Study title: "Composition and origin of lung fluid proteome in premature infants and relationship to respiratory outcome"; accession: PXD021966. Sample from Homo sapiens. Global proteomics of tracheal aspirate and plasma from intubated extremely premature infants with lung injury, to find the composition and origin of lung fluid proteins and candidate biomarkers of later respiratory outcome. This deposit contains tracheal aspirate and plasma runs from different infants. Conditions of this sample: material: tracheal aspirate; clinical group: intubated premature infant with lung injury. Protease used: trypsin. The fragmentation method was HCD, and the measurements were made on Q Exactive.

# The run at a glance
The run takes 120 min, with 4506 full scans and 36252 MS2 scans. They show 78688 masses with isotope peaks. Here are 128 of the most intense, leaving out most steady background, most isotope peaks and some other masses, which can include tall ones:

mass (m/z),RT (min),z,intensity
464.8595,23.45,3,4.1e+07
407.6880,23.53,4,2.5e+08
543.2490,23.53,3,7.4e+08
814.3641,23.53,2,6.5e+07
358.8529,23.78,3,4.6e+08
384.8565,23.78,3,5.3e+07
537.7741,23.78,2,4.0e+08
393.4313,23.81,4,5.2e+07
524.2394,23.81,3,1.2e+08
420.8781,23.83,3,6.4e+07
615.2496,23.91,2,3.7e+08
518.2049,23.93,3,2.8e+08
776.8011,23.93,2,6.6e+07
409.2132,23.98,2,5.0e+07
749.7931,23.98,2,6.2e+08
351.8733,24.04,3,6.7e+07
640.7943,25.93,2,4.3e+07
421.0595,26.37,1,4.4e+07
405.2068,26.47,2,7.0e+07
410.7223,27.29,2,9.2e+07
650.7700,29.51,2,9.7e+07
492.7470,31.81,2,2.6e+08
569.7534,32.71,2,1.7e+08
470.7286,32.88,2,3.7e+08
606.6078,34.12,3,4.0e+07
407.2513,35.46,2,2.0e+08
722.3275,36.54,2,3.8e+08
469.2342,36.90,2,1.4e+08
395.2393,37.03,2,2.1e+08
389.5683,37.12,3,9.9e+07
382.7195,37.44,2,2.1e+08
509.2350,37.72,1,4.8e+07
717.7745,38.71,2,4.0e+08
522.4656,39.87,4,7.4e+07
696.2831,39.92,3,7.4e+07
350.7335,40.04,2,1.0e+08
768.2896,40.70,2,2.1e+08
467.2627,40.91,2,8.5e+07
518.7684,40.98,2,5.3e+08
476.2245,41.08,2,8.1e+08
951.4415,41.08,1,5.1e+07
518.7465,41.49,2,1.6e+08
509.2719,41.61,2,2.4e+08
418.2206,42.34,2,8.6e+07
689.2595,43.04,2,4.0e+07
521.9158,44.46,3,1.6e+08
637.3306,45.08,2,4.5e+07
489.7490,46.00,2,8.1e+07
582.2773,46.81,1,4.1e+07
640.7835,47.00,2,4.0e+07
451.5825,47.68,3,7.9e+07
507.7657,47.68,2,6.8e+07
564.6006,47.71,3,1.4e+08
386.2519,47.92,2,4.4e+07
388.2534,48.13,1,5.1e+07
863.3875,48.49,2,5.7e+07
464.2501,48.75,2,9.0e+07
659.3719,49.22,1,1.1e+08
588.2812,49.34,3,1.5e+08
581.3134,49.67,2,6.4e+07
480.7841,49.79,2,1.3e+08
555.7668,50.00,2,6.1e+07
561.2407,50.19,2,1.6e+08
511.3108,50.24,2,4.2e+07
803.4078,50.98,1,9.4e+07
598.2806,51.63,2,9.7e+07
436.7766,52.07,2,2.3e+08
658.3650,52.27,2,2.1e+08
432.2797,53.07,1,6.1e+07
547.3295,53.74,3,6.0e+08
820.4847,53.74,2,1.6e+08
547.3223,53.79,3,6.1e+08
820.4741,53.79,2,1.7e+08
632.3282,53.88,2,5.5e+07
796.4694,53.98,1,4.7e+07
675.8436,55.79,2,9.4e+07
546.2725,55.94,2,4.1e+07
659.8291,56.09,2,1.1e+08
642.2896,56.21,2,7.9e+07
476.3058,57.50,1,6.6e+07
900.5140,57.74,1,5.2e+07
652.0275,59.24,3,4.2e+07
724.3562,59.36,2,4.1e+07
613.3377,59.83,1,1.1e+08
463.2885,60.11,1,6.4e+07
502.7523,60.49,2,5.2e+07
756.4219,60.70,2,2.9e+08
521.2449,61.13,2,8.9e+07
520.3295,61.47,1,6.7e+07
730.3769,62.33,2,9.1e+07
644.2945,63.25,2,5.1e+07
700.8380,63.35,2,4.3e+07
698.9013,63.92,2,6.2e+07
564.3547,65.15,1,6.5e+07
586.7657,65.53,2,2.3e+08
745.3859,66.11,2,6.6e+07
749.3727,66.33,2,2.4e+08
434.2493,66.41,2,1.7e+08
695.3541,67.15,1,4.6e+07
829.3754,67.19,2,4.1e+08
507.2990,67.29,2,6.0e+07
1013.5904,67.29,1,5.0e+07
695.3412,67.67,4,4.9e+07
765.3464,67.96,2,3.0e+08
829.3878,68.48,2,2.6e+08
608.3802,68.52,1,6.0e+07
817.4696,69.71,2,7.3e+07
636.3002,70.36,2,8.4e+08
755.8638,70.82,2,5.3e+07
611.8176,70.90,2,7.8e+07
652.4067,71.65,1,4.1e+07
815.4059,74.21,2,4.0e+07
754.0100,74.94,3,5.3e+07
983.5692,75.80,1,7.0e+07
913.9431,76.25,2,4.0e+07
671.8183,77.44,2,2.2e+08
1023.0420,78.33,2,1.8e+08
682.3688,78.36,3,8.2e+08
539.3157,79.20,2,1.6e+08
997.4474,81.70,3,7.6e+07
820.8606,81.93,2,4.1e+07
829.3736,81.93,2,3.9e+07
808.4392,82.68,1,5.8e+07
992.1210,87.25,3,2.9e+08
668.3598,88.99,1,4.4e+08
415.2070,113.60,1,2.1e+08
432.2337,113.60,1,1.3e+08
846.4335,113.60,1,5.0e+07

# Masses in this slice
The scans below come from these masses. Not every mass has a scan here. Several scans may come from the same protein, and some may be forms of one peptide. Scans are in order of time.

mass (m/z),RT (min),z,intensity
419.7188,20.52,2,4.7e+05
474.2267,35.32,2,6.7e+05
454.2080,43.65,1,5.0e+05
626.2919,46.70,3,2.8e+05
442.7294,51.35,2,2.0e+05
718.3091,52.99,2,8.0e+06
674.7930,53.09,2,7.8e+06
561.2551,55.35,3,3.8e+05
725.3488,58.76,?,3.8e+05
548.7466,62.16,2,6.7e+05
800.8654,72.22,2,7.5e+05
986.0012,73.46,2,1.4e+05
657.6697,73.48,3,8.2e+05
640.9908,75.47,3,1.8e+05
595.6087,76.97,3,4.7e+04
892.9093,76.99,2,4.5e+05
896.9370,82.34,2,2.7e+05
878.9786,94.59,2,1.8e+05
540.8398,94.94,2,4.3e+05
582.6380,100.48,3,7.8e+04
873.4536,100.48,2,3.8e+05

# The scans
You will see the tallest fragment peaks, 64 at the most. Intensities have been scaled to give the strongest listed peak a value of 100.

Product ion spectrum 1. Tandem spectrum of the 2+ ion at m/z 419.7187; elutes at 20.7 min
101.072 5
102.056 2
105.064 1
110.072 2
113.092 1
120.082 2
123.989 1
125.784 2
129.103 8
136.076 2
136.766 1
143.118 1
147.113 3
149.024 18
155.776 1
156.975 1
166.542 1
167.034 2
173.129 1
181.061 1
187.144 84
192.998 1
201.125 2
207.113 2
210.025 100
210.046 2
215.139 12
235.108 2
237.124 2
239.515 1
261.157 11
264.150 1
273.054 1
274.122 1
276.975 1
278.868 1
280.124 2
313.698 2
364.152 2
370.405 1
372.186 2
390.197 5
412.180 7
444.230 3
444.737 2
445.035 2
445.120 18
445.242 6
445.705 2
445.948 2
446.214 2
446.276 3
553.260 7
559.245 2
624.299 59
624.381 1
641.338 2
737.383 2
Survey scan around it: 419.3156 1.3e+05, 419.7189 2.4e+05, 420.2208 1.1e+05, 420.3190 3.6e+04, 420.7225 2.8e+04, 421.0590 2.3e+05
What each peak is: 102.056 [Imm-E]; 129.103 [y(1)-H2O]; 136.076 [Imm-Y]; 147.113 [y(1)]; 187.144 [a(2)]; 207.113 [internal AY-CO]; 215.139 [b(2)]; 235.108 [internal AY]; 261.157 [y(2)]; 364.152 [internal AYE]; 372.186 [y(3)-H2O]; 390.197 [y(3)]; 553.260 [y(4)]; 624.299 [y(5)]; 737.383 [y(6)]
Putative peptide: TIAYENK, very high, 99%
Source protein: Galectin-3-binding protein (LGALS3BP, Q08380)

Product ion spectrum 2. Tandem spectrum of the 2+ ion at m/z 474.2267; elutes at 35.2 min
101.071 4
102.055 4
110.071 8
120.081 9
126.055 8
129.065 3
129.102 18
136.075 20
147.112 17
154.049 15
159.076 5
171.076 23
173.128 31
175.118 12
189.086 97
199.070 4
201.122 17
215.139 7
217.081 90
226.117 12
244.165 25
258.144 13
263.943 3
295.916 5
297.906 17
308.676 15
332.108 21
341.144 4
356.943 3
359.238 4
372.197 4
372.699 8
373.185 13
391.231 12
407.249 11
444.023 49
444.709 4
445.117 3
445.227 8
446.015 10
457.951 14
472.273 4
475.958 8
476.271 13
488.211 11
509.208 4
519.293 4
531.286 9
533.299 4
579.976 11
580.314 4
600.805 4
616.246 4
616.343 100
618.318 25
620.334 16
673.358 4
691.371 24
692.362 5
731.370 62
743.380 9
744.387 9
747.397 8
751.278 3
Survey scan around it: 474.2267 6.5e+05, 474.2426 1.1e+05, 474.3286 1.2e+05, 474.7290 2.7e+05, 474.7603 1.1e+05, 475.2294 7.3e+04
What each peak is: 101.071 [Imm-Q]; 102.055 [Imm-E]; 120.081 [Imm-F]; 129.102 [y(1)-H2O]; 147.112 [y(1)]; 189.086 [a(2)]; 199.070 [b(2)-H2O]; 217.081 [b(2)]; 226.117 [internal PQ]; 244.165 [y(2)]; 308.676 [y(5)^2]; 332.108 [b(3)]; 341.144 [internal DPQ]; 373.185 [internal PQF]; 391.231 [y(3)]; 488.211 [internal DPQF]; 519.293 [y(4)]; 616.343 [y(5)]; 731.370 [y(6)]
Putative peptide: SEDPQFPK, very high, 99%
Source protein: Sulfhydryl oxidase 1 (QSOX1, O00391)

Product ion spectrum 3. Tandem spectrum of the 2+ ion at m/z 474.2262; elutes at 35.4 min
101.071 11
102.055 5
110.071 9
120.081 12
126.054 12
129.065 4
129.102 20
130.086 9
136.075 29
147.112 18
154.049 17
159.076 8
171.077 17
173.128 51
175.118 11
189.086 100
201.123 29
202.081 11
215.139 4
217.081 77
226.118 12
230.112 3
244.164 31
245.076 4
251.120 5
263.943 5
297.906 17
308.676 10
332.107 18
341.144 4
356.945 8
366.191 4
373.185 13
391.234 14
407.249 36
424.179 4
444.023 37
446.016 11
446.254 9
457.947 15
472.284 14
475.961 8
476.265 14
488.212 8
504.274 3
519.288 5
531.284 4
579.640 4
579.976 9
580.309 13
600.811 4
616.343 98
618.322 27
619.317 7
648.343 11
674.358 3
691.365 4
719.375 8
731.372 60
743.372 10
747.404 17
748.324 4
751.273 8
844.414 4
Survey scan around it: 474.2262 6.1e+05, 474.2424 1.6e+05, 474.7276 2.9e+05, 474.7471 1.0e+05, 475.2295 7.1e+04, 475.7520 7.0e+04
Same precursor as scan 2 and at about the same time. Shared peaks include scan 2's b(3), y(1), y(2), y(3), y(4), y(5), y(5)^2 and y(6).
What each peak is: 101.071 [Imm-Q]; 102.055 [Imm-E]; 120.081 [Imm-F]; 129.102 [y(1)-H2O]; 130.086 [y(1)-NH3]; 147.112 [y(1)]; 189.086 [a(2)]; 217.081 [b(2)]; 226.118 [internal PQ]; 244.164 [y(2)]; 245.076 [internal ED]; 308.676 [y(5)^2]; 332.107 [b(3)]; 341.144 [internal DPQ]; 366.191 [y(6)^2]; 373.185 [internal PQF]; 391.234 [y(3)]; 488.212 [internal DPQF]; 519.288 [y(4)]; 616.343 [y(5)]; 731.372 [y(6)]
Putative peptide: SEDPQFPK, very high, 99%
Source protein: Sulfhydryl oxidase 1 (QSOX1, O00391)

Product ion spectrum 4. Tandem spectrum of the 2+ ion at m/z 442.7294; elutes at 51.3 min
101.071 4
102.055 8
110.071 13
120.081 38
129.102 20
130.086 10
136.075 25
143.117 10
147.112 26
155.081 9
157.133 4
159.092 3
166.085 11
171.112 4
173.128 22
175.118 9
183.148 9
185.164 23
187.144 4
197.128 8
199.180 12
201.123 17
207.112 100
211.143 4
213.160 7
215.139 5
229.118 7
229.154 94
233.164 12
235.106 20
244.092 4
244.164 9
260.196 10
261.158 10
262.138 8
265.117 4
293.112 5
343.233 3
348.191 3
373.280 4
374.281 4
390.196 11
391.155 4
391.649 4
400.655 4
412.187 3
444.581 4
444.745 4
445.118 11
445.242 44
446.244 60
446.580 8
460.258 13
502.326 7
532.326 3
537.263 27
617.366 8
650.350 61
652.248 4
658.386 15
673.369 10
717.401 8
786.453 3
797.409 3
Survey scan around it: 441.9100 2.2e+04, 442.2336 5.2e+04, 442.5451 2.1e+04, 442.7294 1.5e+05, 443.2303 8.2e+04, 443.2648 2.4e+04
What each peak is: 101.071 [Imm-Q]; 120.081 [Imm-F]; 129.102 [y(1)-H2O]; 130.086 [y(1)-NH3]; 147.112 [y(1)]; 207.112 [a(2)]; 235.106 [b(2)]; 262.138 [y(2)]; 348.191 [b(3)]; 390.196 [y(3)]; 537.263 [y(4)]; 650.350 [y(5)]; 797.409 [y(6)]
Putative peptide: SFLFQDK, very high, 99%
Source protein: Galectin-3-binding protein (LGALS3BP, Q08380)

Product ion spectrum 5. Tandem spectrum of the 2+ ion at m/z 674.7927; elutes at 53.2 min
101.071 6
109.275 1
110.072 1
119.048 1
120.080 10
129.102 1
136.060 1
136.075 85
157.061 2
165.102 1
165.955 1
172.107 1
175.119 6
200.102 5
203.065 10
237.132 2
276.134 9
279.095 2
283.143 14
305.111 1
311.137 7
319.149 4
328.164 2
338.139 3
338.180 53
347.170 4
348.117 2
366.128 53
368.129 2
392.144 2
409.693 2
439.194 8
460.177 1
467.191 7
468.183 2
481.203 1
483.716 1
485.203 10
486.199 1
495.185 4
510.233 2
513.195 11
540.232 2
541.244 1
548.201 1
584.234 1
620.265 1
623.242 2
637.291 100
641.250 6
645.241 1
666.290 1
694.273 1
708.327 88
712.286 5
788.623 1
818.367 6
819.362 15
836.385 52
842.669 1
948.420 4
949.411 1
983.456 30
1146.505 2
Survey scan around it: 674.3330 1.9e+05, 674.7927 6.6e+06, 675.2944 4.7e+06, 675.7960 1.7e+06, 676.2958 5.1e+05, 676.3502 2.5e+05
What each peak is: 101.071 [Imm-Q]; 120.080 [Imm-F]; 136.075 [Imm-Y]; 172.107 [internal QA-CO]; 175.119 [y(1)]; 200.102 [internal QA]; 203.065 [b(2)]; 276.134 [internal FQ]; 279.095 [internal DY]; 283.143 [internal YF-CO]; 311.137 [internal YF]; 319.149 [y(5)^2]; 338.180 [y(2)]; 347.170 [internal FQA]; 348.117 [b(3)-H2O]; 366.128 [b(3)]; 409.693 [y(7)-H2O^2]; 439.194 [internal YFQ]; 483.716 [y(8)-NH3^2]; 485.203 [a(4)]; 495.185 [b(4)-H2O]; 510.233 [internal YFQA]; 513.195 [b(4)]; 620.265 [y(5)-NH3]; 623.242 [b(5)-H2O]; 637.291 [y(5)]; 641.250 [b(5)]; 694.273 [b(6)-H2O]; 708.327 [y(6)]; 712.286 [b(6)]; 818.367 [y(7)-H2O]; 819.362 [y(7)-NH3]; 836.385 [y(7)]; 983.456 [y(8)]; 1146.505 [y(9)]
Putative peptide: SDYFQAPSDYR, very high, 99%
Source protein: Galectin-3-binding protein (LGALS3BP, Q08380)

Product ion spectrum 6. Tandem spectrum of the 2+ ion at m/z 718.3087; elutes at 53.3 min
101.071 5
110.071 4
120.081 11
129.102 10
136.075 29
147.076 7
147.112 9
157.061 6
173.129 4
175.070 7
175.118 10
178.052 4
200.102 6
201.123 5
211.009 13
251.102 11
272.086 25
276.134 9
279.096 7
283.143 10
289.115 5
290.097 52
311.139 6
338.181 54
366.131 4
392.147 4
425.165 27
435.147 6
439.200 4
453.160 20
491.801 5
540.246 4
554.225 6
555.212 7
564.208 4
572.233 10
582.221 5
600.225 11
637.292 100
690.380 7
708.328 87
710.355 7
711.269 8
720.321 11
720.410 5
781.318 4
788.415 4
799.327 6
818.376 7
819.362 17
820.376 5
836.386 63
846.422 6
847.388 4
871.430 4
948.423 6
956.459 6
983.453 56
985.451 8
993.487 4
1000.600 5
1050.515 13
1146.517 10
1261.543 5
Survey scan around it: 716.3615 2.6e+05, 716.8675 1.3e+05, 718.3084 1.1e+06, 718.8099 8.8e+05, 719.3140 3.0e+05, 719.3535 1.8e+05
Compared with scan 5, this peptide measures about 87.03 Da heavier. Shared peaks include scan 5's y(1), y(2), y(5), y(6), y(7), y(8) and y(9). Shifted by that mass: that scan's b(2) to 290.097 (b(3) here), b(3) to 453.160 (b(4) here), b(4) to 600.225 (b(5) here), b(6) to 799.327 (b(7) here).
What each peak is: 101.071 [Imm-Q]; 120.081 [Imm-F]; 136.075 [Imm-Y]; 147.076 [a(2)]; 157.061 [b(2)-H2O]; 175.070 [b(2)]; 175.118 [y(1)]; 200.102 [internal QA]; 251.102 [internal DY-CO]; 272.086 [b(3)-H2O]; 276.134 [internal FQ]; 279.096 [internal DY]; 283.143 [internal YF-CO]; 290.097 [b(3)]; 311.139 [internal YF]; 338.181 [y(2)]; 366.131 [internal SDY]; 425.165 [a(4)]; 435.147 [b(4)-H2O]; 453.160 [b(4)]; 554.225 [internal DYFQ]; 572.233 [a(5)]; 582.221 [b(5)-H2O]; 600.225 [b(5)]; 637.292 [y(5)]; 708.328 [y(6)]; 781.318 [b(7)-H2O]; 799.327 [b(7)]; 818.376 [y(7)-H2O]; 819.362 [y(7)-NH3]; 836.386 [y(7)]; 983.453 [y(8)]; 1146.517 [y(9)]; 1261.543 [y(10)]
Putative peptide: SSDYFQAPSDYR, very high, 99%
Source protein: Galectin-3-binding protein (LGALS3BP, Q08380)

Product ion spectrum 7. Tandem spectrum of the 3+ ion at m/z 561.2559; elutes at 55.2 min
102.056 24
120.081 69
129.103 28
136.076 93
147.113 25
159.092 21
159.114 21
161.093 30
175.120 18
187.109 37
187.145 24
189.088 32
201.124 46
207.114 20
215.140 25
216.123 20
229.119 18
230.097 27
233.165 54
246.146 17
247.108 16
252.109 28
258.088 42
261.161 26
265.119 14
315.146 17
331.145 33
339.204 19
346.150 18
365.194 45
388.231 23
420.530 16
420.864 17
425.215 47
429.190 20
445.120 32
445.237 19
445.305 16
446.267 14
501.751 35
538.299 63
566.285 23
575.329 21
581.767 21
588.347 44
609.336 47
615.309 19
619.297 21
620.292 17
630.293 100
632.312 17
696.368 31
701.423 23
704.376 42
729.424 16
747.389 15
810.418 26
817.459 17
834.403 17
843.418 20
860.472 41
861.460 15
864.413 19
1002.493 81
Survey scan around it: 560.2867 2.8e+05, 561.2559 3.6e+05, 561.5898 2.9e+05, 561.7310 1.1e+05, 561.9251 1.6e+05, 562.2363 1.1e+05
What each peak is: 120.081 [Imm-F]; 161.093 [a(2)]; 175.120 [y(1)]; 189.088 [b(2)]; 501.751 [y(9)^2]; 581.767 [y(10)^2]; 630.293 [y(11)^2]; 834.403 [y(7)]; 1002.493 [y(9)]
Putative peptide: TSSFPC(cam)PAGHFNGFR, high, 90%
Source protein: Galectin-3-binding protein (LGALS3BP, Q08380)

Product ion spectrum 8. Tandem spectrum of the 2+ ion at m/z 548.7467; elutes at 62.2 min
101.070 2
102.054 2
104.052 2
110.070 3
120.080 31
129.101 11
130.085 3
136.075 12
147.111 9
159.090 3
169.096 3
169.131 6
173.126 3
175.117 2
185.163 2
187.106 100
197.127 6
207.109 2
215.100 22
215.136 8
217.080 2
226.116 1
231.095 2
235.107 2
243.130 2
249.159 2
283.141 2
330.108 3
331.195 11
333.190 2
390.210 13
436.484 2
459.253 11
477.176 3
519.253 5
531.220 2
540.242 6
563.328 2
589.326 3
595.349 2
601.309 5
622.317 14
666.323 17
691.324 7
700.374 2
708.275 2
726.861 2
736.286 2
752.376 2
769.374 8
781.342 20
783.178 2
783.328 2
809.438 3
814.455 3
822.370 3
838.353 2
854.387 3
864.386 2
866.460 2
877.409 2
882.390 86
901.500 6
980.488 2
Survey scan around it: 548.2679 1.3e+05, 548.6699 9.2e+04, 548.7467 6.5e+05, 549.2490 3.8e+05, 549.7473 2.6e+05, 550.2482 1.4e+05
What each peak is: 102.054 [Imm-E]; 120.080 [Imm-F]; 129.101 [y(1)-H2O]; 130.085 [y(1)-NH3]; 147.111 [y(1)]; 159.090 [Imm-W]; 187.106 [a(2)]; 215.100 [b(2)]; 217.080 [internal TD]; 333.190 [y(2)]; 390.210 [y(3)]; 519.253 [y(4)]; 666.323 [y(5)]; 781.342 [y(6)]; 864.386 [y(7)-H2O]; 882.390 [y(7)]
Putative peptide: DVTDFEGWK, very high, 99%
Source protein: Galectin-3-binding protein (LGALS3BP, Q08380)

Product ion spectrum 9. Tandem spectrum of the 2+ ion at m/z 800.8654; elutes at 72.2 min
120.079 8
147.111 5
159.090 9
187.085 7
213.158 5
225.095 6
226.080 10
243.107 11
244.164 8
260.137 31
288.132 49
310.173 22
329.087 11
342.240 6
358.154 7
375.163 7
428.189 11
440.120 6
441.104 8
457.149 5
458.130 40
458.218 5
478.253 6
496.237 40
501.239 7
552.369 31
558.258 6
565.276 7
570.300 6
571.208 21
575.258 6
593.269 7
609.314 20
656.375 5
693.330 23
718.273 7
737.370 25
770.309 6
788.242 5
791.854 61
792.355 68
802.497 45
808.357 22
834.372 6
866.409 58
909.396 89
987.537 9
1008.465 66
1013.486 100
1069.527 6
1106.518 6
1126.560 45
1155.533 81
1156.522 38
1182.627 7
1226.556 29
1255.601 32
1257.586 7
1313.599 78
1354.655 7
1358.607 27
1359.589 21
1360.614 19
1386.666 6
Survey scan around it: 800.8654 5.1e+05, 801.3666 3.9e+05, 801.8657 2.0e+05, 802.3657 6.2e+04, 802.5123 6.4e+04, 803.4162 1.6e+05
What each peak is: 120.079 [Imm-F]; 159.090 [Imm-W]; 260.137 [a(2)]; 288.132 [b(2)]; 375.163 [b(3)]; 428.189 [b(4)-H2O]; 575.258 [b(5)-H2O]; 593.269 [b(5)]; 693.330 [y(6)]; 791.854 [precursor-H2O^2]; 792.355 [precursor-NH3^2]; 808.357 [y(7)]; 909.396 [y(8)]; 1008.465 [y(9)]; 1155.533 [y(10)]; 1313.599 [y(12)]
Putative peptide: TWSAFVTDSSWSAR, very high, 99%
Source protein: Galectin-3-binding protein (LGALS3BP, Q08380)

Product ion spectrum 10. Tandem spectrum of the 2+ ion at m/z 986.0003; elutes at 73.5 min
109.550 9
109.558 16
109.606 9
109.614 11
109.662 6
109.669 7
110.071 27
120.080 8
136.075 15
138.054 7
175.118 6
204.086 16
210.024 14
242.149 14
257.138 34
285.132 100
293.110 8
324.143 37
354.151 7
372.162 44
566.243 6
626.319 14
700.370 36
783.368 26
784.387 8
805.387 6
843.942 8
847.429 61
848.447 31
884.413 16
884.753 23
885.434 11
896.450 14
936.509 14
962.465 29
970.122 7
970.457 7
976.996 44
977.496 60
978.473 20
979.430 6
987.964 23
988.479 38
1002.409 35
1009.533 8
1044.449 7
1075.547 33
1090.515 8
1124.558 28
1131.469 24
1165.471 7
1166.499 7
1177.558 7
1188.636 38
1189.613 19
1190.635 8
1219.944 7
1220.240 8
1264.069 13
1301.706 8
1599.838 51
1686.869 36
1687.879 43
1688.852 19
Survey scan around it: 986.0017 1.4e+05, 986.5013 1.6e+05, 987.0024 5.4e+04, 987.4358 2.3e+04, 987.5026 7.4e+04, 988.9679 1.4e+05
What each peak is: 110.071 [Imm-H]; 120.080 [Imm-F]; 175.118 [y(1)]; 257.138 [a(2)]; 285.132 [b(2)]; 354.151 [b(3)-H2O]; 372.162 [b(3)]; 700.370 [y(8)]; 783.368 [b(7)]; 784.387 [b(15)^2]; 843.942 [y(17)^2]; 847.429 [y(9)]; 896.450 [b(8)]; 962.465 [y(10)]; 976.996 [precursor-H2O^2]; 977.496 [precursor-NH3^2]; 1009.533 [b(9)]; 1075.547 [y(11)]; 1124.558 [b(10)]; 1188.636 [y(12)]; 1301.706 [y(13)]; 1599.838 [y(16)]; 1686.869 [y(17)]; 1687.879 [y(17) iso1]
Putative peptide: HFSPSNIILDFPAAGSAAR, very high, 99%
Source protein: Sulfhydryl oxidase 1 (QSOX1, O00391)

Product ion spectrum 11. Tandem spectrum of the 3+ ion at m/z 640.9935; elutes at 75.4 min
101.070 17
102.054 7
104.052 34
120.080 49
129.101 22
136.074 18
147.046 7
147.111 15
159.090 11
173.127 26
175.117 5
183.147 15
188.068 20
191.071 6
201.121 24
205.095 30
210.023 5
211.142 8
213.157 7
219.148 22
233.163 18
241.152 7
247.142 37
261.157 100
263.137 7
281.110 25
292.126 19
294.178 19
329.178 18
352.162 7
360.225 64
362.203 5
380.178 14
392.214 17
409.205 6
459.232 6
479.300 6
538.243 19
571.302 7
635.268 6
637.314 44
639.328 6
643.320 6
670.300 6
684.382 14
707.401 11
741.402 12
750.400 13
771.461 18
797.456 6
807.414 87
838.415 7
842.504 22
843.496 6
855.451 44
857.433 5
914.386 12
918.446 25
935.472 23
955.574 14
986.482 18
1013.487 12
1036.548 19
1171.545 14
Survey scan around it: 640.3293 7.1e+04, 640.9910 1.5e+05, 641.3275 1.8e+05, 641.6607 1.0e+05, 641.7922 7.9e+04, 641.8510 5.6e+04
What each peak is: 101.070 [Imm-Q]; 102.054 [Imm-E]; 104.052 [Imm-M]; 120.080 [Imm-F]; 129.101 [y(1)-H2O]; 147.111 [y(1)]; 294.178 [y(2)]; 362.203 [b(7)-H2O^2]; 409.205 [y(3)]; 459.232 [y(8)-H2O^2]; 538.243 [y(4)]; 571.302 [b(5)]; 637.314 [y(5)]; 684.382 [b(6)]; 741.402 [b(7)]; 750.400 [y(6)]; 807.414 [y(7)]; 838.415 [b(8)-NH3]; 855.451 [b(8)]; 918.446 [y(8)-NH3]; 935.472 [y(8)]; 986.482 [b(9)]; 1171.545 [b(11)]
Putative peptide: KLEAELGNMQGLVEDFK, very high, 99%
Source protein: Keratin, type II cytoskeletal 8 (KRT8, P05787) (or a close relative)

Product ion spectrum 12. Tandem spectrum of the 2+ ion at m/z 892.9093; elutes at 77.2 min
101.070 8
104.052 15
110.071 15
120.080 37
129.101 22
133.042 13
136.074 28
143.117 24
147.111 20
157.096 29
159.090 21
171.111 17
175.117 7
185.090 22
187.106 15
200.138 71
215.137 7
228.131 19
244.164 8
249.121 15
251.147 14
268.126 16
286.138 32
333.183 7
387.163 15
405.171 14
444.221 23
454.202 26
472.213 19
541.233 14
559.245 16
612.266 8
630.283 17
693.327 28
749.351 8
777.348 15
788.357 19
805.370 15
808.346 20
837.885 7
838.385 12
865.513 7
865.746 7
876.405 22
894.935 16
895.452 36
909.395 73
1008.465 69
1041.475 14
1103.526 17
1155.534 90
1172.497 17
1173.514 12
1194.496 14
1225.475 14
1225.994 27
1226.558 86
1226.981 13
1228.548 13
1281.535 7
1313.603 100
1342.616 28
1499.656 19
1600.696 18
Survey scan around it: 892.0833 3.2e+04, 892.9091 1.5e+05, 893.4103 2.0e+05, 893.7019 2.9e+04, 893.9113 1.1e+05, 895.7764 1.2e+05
Compared with scan 9, the neutral mass is about 184.09 Da heavier. The peaks in common include that scan's y(6), y(7), y(8), y(9), y(10) and y(12). Shifted by that mass: scan 9's b(2) to 472.213 (b(4) here), b(3) to 559.245 (b(5) here), b(5) to 777.348 (b(7) here).
What each peak is: 120.080 [Imm-F]; 157.096 [a(2)]; 159.090 [Imm-W]; 175.117 [y(1)]; 185.090 [b(2)]; 268.126 [b(3)-H2O]; 286.138 [b(3)]; 333.183 [y(3)]; 444.221 [a(4)]; 454.202 [b(4)-H2O]; 472.213 [b(4)]; 541.233 [b(5)-H2O]; 559.245 [b(5)]; 612.266 [b(6)-H2O]; 630.283 [b(6)]; 693.327 [y(6)]; 749.351 [a(7)]; 777.348 [b(7)]; 808.346 [y(7)]; 876.405 [b(8)]; 909.395 [y(8)]; 1008.465 [y(9)]; 1155.534 [y(10)]; 1226.558 [y(11)]; 1313.603 [y(12)]; 1499.656 [y(13)]
Putative peptide: SPTWSAFVTDSSWSAR, very high, 99%
Source protein: Galectin-3-binding protein (LGALS3BP, Q08380)

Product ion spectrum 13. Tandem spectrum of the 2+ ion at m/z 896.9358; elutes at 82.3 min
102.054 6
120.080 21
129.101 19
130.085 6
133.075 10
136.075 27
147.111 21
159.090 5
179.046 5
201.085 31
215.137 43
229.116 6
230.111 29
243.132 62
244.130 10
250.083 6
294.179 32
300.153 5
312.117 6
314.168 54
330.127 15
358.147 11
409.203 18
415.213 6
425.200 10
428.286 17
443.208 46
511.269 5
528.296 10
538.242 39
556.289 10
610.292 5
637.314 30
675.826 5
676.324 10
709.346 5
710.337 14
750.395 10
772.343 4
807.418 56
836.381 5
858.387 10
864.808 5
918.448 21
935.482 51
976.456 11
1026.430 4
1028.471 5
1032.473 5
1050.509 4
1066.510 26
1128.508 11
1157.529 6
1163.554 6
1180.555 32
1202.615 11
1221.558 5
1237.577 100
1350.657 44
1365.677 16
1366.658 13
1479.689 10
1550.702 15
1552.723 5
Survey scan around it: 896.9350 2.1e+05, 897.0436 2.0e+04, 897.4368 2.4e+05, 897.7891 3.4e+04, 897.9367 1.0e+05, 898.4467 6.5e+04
Relative to scan 11, this peptide measures about 128.10 Da lighter. Recurring here: that scan's y(1), y(2), y(3), y(4), y(5), y(6), y(7) and y(8). Shifted by that mass: that scan's b(5) to 443.208 (b(4) here), b(6) to 556.289 (b(5) here), b(9) to 858.387 (b(8) here).
What each peak is: 102.054 [Imm-E]; 120.080 [Imm-F]; 129.101 [y(1)-H2O]; 130.085 [y(1)-NH3]; 147.111 [y(1)]; 201.085 [internal EA]; 215.137 [a(2)]; 229.116 [internal VE]; 243.132 [b(2)]; 294.179 [y(2)]; 300.153 [internal ELG]; 312.117 [internal EAE-H2O]; 314.168 [b(3)]; 330.127 [internal EAE]; 409.203 [y(3)]; 415.213 [a(4)]; 425.200 [b(4)-H2O]; 443.208 [b(4)]; 528.296 [a(5)]; 538.242 [y(4)]; 556.289 [b(5)]; 610.292 [y(11)-H2O^2]; 637.314 [y(5)]; 675.826 [y(12)^2]; 709.346 [b(7)-H2O]; 710.337 [b(7)-NH3]; 750.395 [y(6)]; 807.418 [y(7)]; 858.387 [b(8)]; 918.448 [y(8)-NH3]; 935.482 [y(8)]; 1066.510 [y(9)]; 1180.555 [y(10)]; 1237.577 [y(11)]; 1350.657 [y(12)]; 1366.658 [b(13)-H2O]; 1479.689 [y(13)]
Putative peptide: LEAELGNMQGLVEDFK, very high, 99%
Source protein: Keratin, type II cytoskeletal 8 (KRT8, P05787) (or a close relative)

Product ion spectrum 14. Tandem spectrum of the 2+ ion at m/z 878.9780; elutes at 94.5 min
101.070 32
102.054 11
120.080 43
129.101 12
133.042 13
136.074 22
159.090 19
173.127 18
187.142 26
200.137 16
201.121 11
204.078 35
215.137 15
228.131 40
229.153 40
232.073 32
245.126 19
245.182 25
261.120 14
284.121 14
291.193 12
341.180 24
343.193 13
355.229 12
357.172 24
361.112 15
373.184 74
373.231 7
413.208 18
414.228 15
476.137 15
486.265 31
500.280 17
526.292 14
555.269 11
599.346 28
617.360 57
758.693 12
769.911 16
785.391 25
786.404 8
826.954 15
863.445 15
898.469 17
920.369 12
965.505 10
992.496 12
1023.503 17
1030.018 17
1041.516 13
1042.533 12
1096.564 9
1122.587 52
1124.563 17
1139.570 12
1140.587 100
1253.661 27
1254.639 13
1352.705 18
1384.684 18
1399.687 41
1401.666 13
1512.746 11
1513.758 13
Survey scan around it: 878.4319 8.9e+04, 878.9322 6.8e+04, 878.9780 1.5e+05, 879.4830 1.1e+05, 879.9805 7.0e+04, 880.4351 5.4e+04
What each peak is: 101.070 [Imm-Q]; 102.054 [Imm-E]; 120.080 [Imm-F]; 187.142 [a(2)]; 215.137 [b(2)]; 245.182 [y(2)]; 343.193 [b(3)]; 355.229 [y(3)-H2O]; 373.184 [internal PFQ]; 414.228 [b(4)]; 486.265 [internal PFQL]; 617.360 [y(5)]; 1023.503 [b(9)-H2O]; 1041.516 [b(9)]; 1122.587 [b(10)-H2O]; 1140.587 [b(10)]; 1512.746 [b(13)]; 1513.758 [b(13) iso1]
Putative peptide: TLQALEFHTVPFQLL, high, 85%; none of these, very low, 15%
Source protein: Galectin-3-binding protein (LGALS3BP, Q08380)

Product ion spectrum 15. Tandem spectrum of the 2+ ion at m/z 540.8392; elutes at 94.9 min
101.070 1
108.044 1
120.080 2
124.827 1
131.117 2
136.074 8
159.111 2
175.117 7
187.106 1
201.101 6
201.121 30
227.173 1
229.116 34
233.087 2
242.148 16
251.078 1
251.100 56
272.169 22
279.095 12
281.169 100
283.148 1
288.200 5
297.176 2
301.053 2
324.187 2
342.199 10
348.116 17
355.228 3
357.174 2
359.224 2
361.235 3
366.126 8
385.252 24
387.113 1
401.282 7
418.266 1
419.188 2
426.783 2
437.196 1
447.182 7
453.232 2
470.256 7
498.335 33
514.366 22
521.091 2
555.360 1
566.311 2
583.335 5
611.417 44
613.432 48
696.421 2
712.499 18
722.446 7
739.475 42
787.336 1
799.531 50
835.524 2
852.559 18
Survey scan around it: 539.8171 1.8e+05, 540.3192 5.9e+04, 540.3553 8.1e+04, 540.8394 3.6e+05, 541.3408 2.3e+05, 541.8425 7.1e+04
What each peak is: 101.070 [Imm-Q]; 175.117 [y(1)]; 201.121 [a(2)]; 227.173 [internal LL]; 229.116 [b(2)]; 242.148 [internal LQ]; 272.169 [y(2)]; 324.187 [b(3)-H2O]; 342.199 [b(3)]; 355.228 [internal LLQ]; 385.252 [y(3)]; 418.266 [y(7)-NH3^2]; 426.783 [y(7)^2]; 453.232 [b(4)-NH3]; 470.256 [b(4)]; 498.335 [y(4)]; 566.311 [b(5)-NH3]; 583.335 [b(5)]; 611.417 [y(5)]; 696.421 [b(6)]; 722.446 [y(6)-NH3]; 739.475 [y(6)]; 835.524 [y(7)-NH3]; 852.559 [y(7)]
Putative peptide: DLLQLLLPR, very high, 99%
Source protein: Galectin-3-binding protein (LGALS3BP, Q08380)

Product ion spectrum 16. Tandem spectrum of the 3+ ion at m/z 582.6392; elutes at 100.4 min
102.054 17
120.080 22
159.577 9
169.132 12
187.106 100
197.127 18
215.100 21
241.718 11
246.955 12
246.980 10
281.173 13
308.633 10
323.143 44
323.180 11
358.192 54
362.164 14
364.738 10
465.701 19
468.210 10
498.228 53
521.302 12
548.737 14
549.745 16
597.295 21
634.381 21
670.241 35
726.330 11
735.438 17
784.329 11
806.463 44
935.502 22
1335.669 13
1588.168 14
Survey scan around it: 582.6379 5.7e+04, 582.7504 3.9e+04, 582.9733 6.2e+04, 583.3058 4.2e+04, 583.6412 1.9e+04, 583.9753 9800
What each peak is: 102.054 [Imm-E]; 120.080 [Imm-F]; 169.132 [internal VP-CO]; 187.106 [a(2)]; 197.127 [internal VP]; 215.100 [b(2)]; 498.228 [internal PVWD]; 521.302 [y(4)]; 597.295 [b(5)]; 634.381 [y(5)]; 726.330 [internal PVWDVE]; 735.438 [y(6)]; 806.463 [y(7)]; 935.502 [y(8)]; 1335.669 [y(11)]
Putative peptide: DVPVWDVEATLNFLK, very high, 99%
Source protein: Sulfhydryl oxidase 1 (QSOX1, O00391)

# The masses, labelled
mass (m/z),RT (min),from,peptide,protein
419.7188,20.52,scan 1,TIAYENK,LGALS3BP
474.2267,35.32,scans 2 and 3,SEDPQFPK,QSOX1
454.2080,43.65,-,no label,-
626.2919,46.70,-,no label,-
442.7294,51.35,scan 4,SFLFQDK,LGALS3BP
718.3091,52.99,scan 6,SSDYFQAPSDYR,LGALS3BP
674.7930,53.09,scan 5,SDYFQAPSDYR,LGALS3BP
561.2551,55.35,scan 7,TSSFPC(cam)PAGHFNGFR,LGALS3BP
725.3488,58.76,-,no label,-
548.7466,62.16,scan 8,DVTDFEGWK,LGALS3BP
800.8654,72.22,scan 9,TWSAFVTDSSWSAR,LGALS3BP
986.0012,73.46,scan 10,HFSPSNIILDFPAAGSAAR,QSOX1
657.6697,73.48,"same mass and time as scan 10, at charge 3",HFSPSNIILDFPAAGSAAR,QSOX1
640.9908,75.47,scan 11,KLEAELGNMQGLVEDFK,KRT8 (or a close relative)
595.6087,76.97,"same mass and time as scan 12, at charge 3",SPTWSAFVTDSSWSAR,LGALS3BP
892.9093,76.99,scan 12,SPTWSAFVTDSSWSAR,LGALS3BP
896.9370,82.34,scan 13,LEAELGNMQGLVEDFK,KRT8 (or a close relative)
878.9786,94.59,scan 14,TLQALEFHTVPFQLL,LGALS3BP
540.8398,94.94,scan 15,DLLQLLLPR,LGALS3BP
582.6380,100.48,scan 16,DVPVWDVEATLNFLK,QSOX1
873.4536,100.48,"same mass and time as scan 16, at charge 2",DVPVWDVEATLNFLK,QSOX1

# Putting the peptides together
- Scans 1, 4, 5, 6, 7, 8, 9, 12, 14 and 15: 10 peptides of Galectin-3-binding protein (LGALS3BP, Q08380). These scans cover residues 302-310, 377-391, 411-426, 443-454, 468-474, 515-521, 533-541 and 556-570 of its 585 residues.
- Scans 2, 3, 10 and 16: 3 peptides of Sulfhydryl oxidase 1 (QSOX1, O00391). These scans cover residues 493-500, 518-532 and 534-552 of its 747 residues.
- Scans 11 and 13: 2 peptides of Keratin, type II cytoskeletal 8 (KRT8, P05787). These scans cover residues 160-176 of its 483 residues.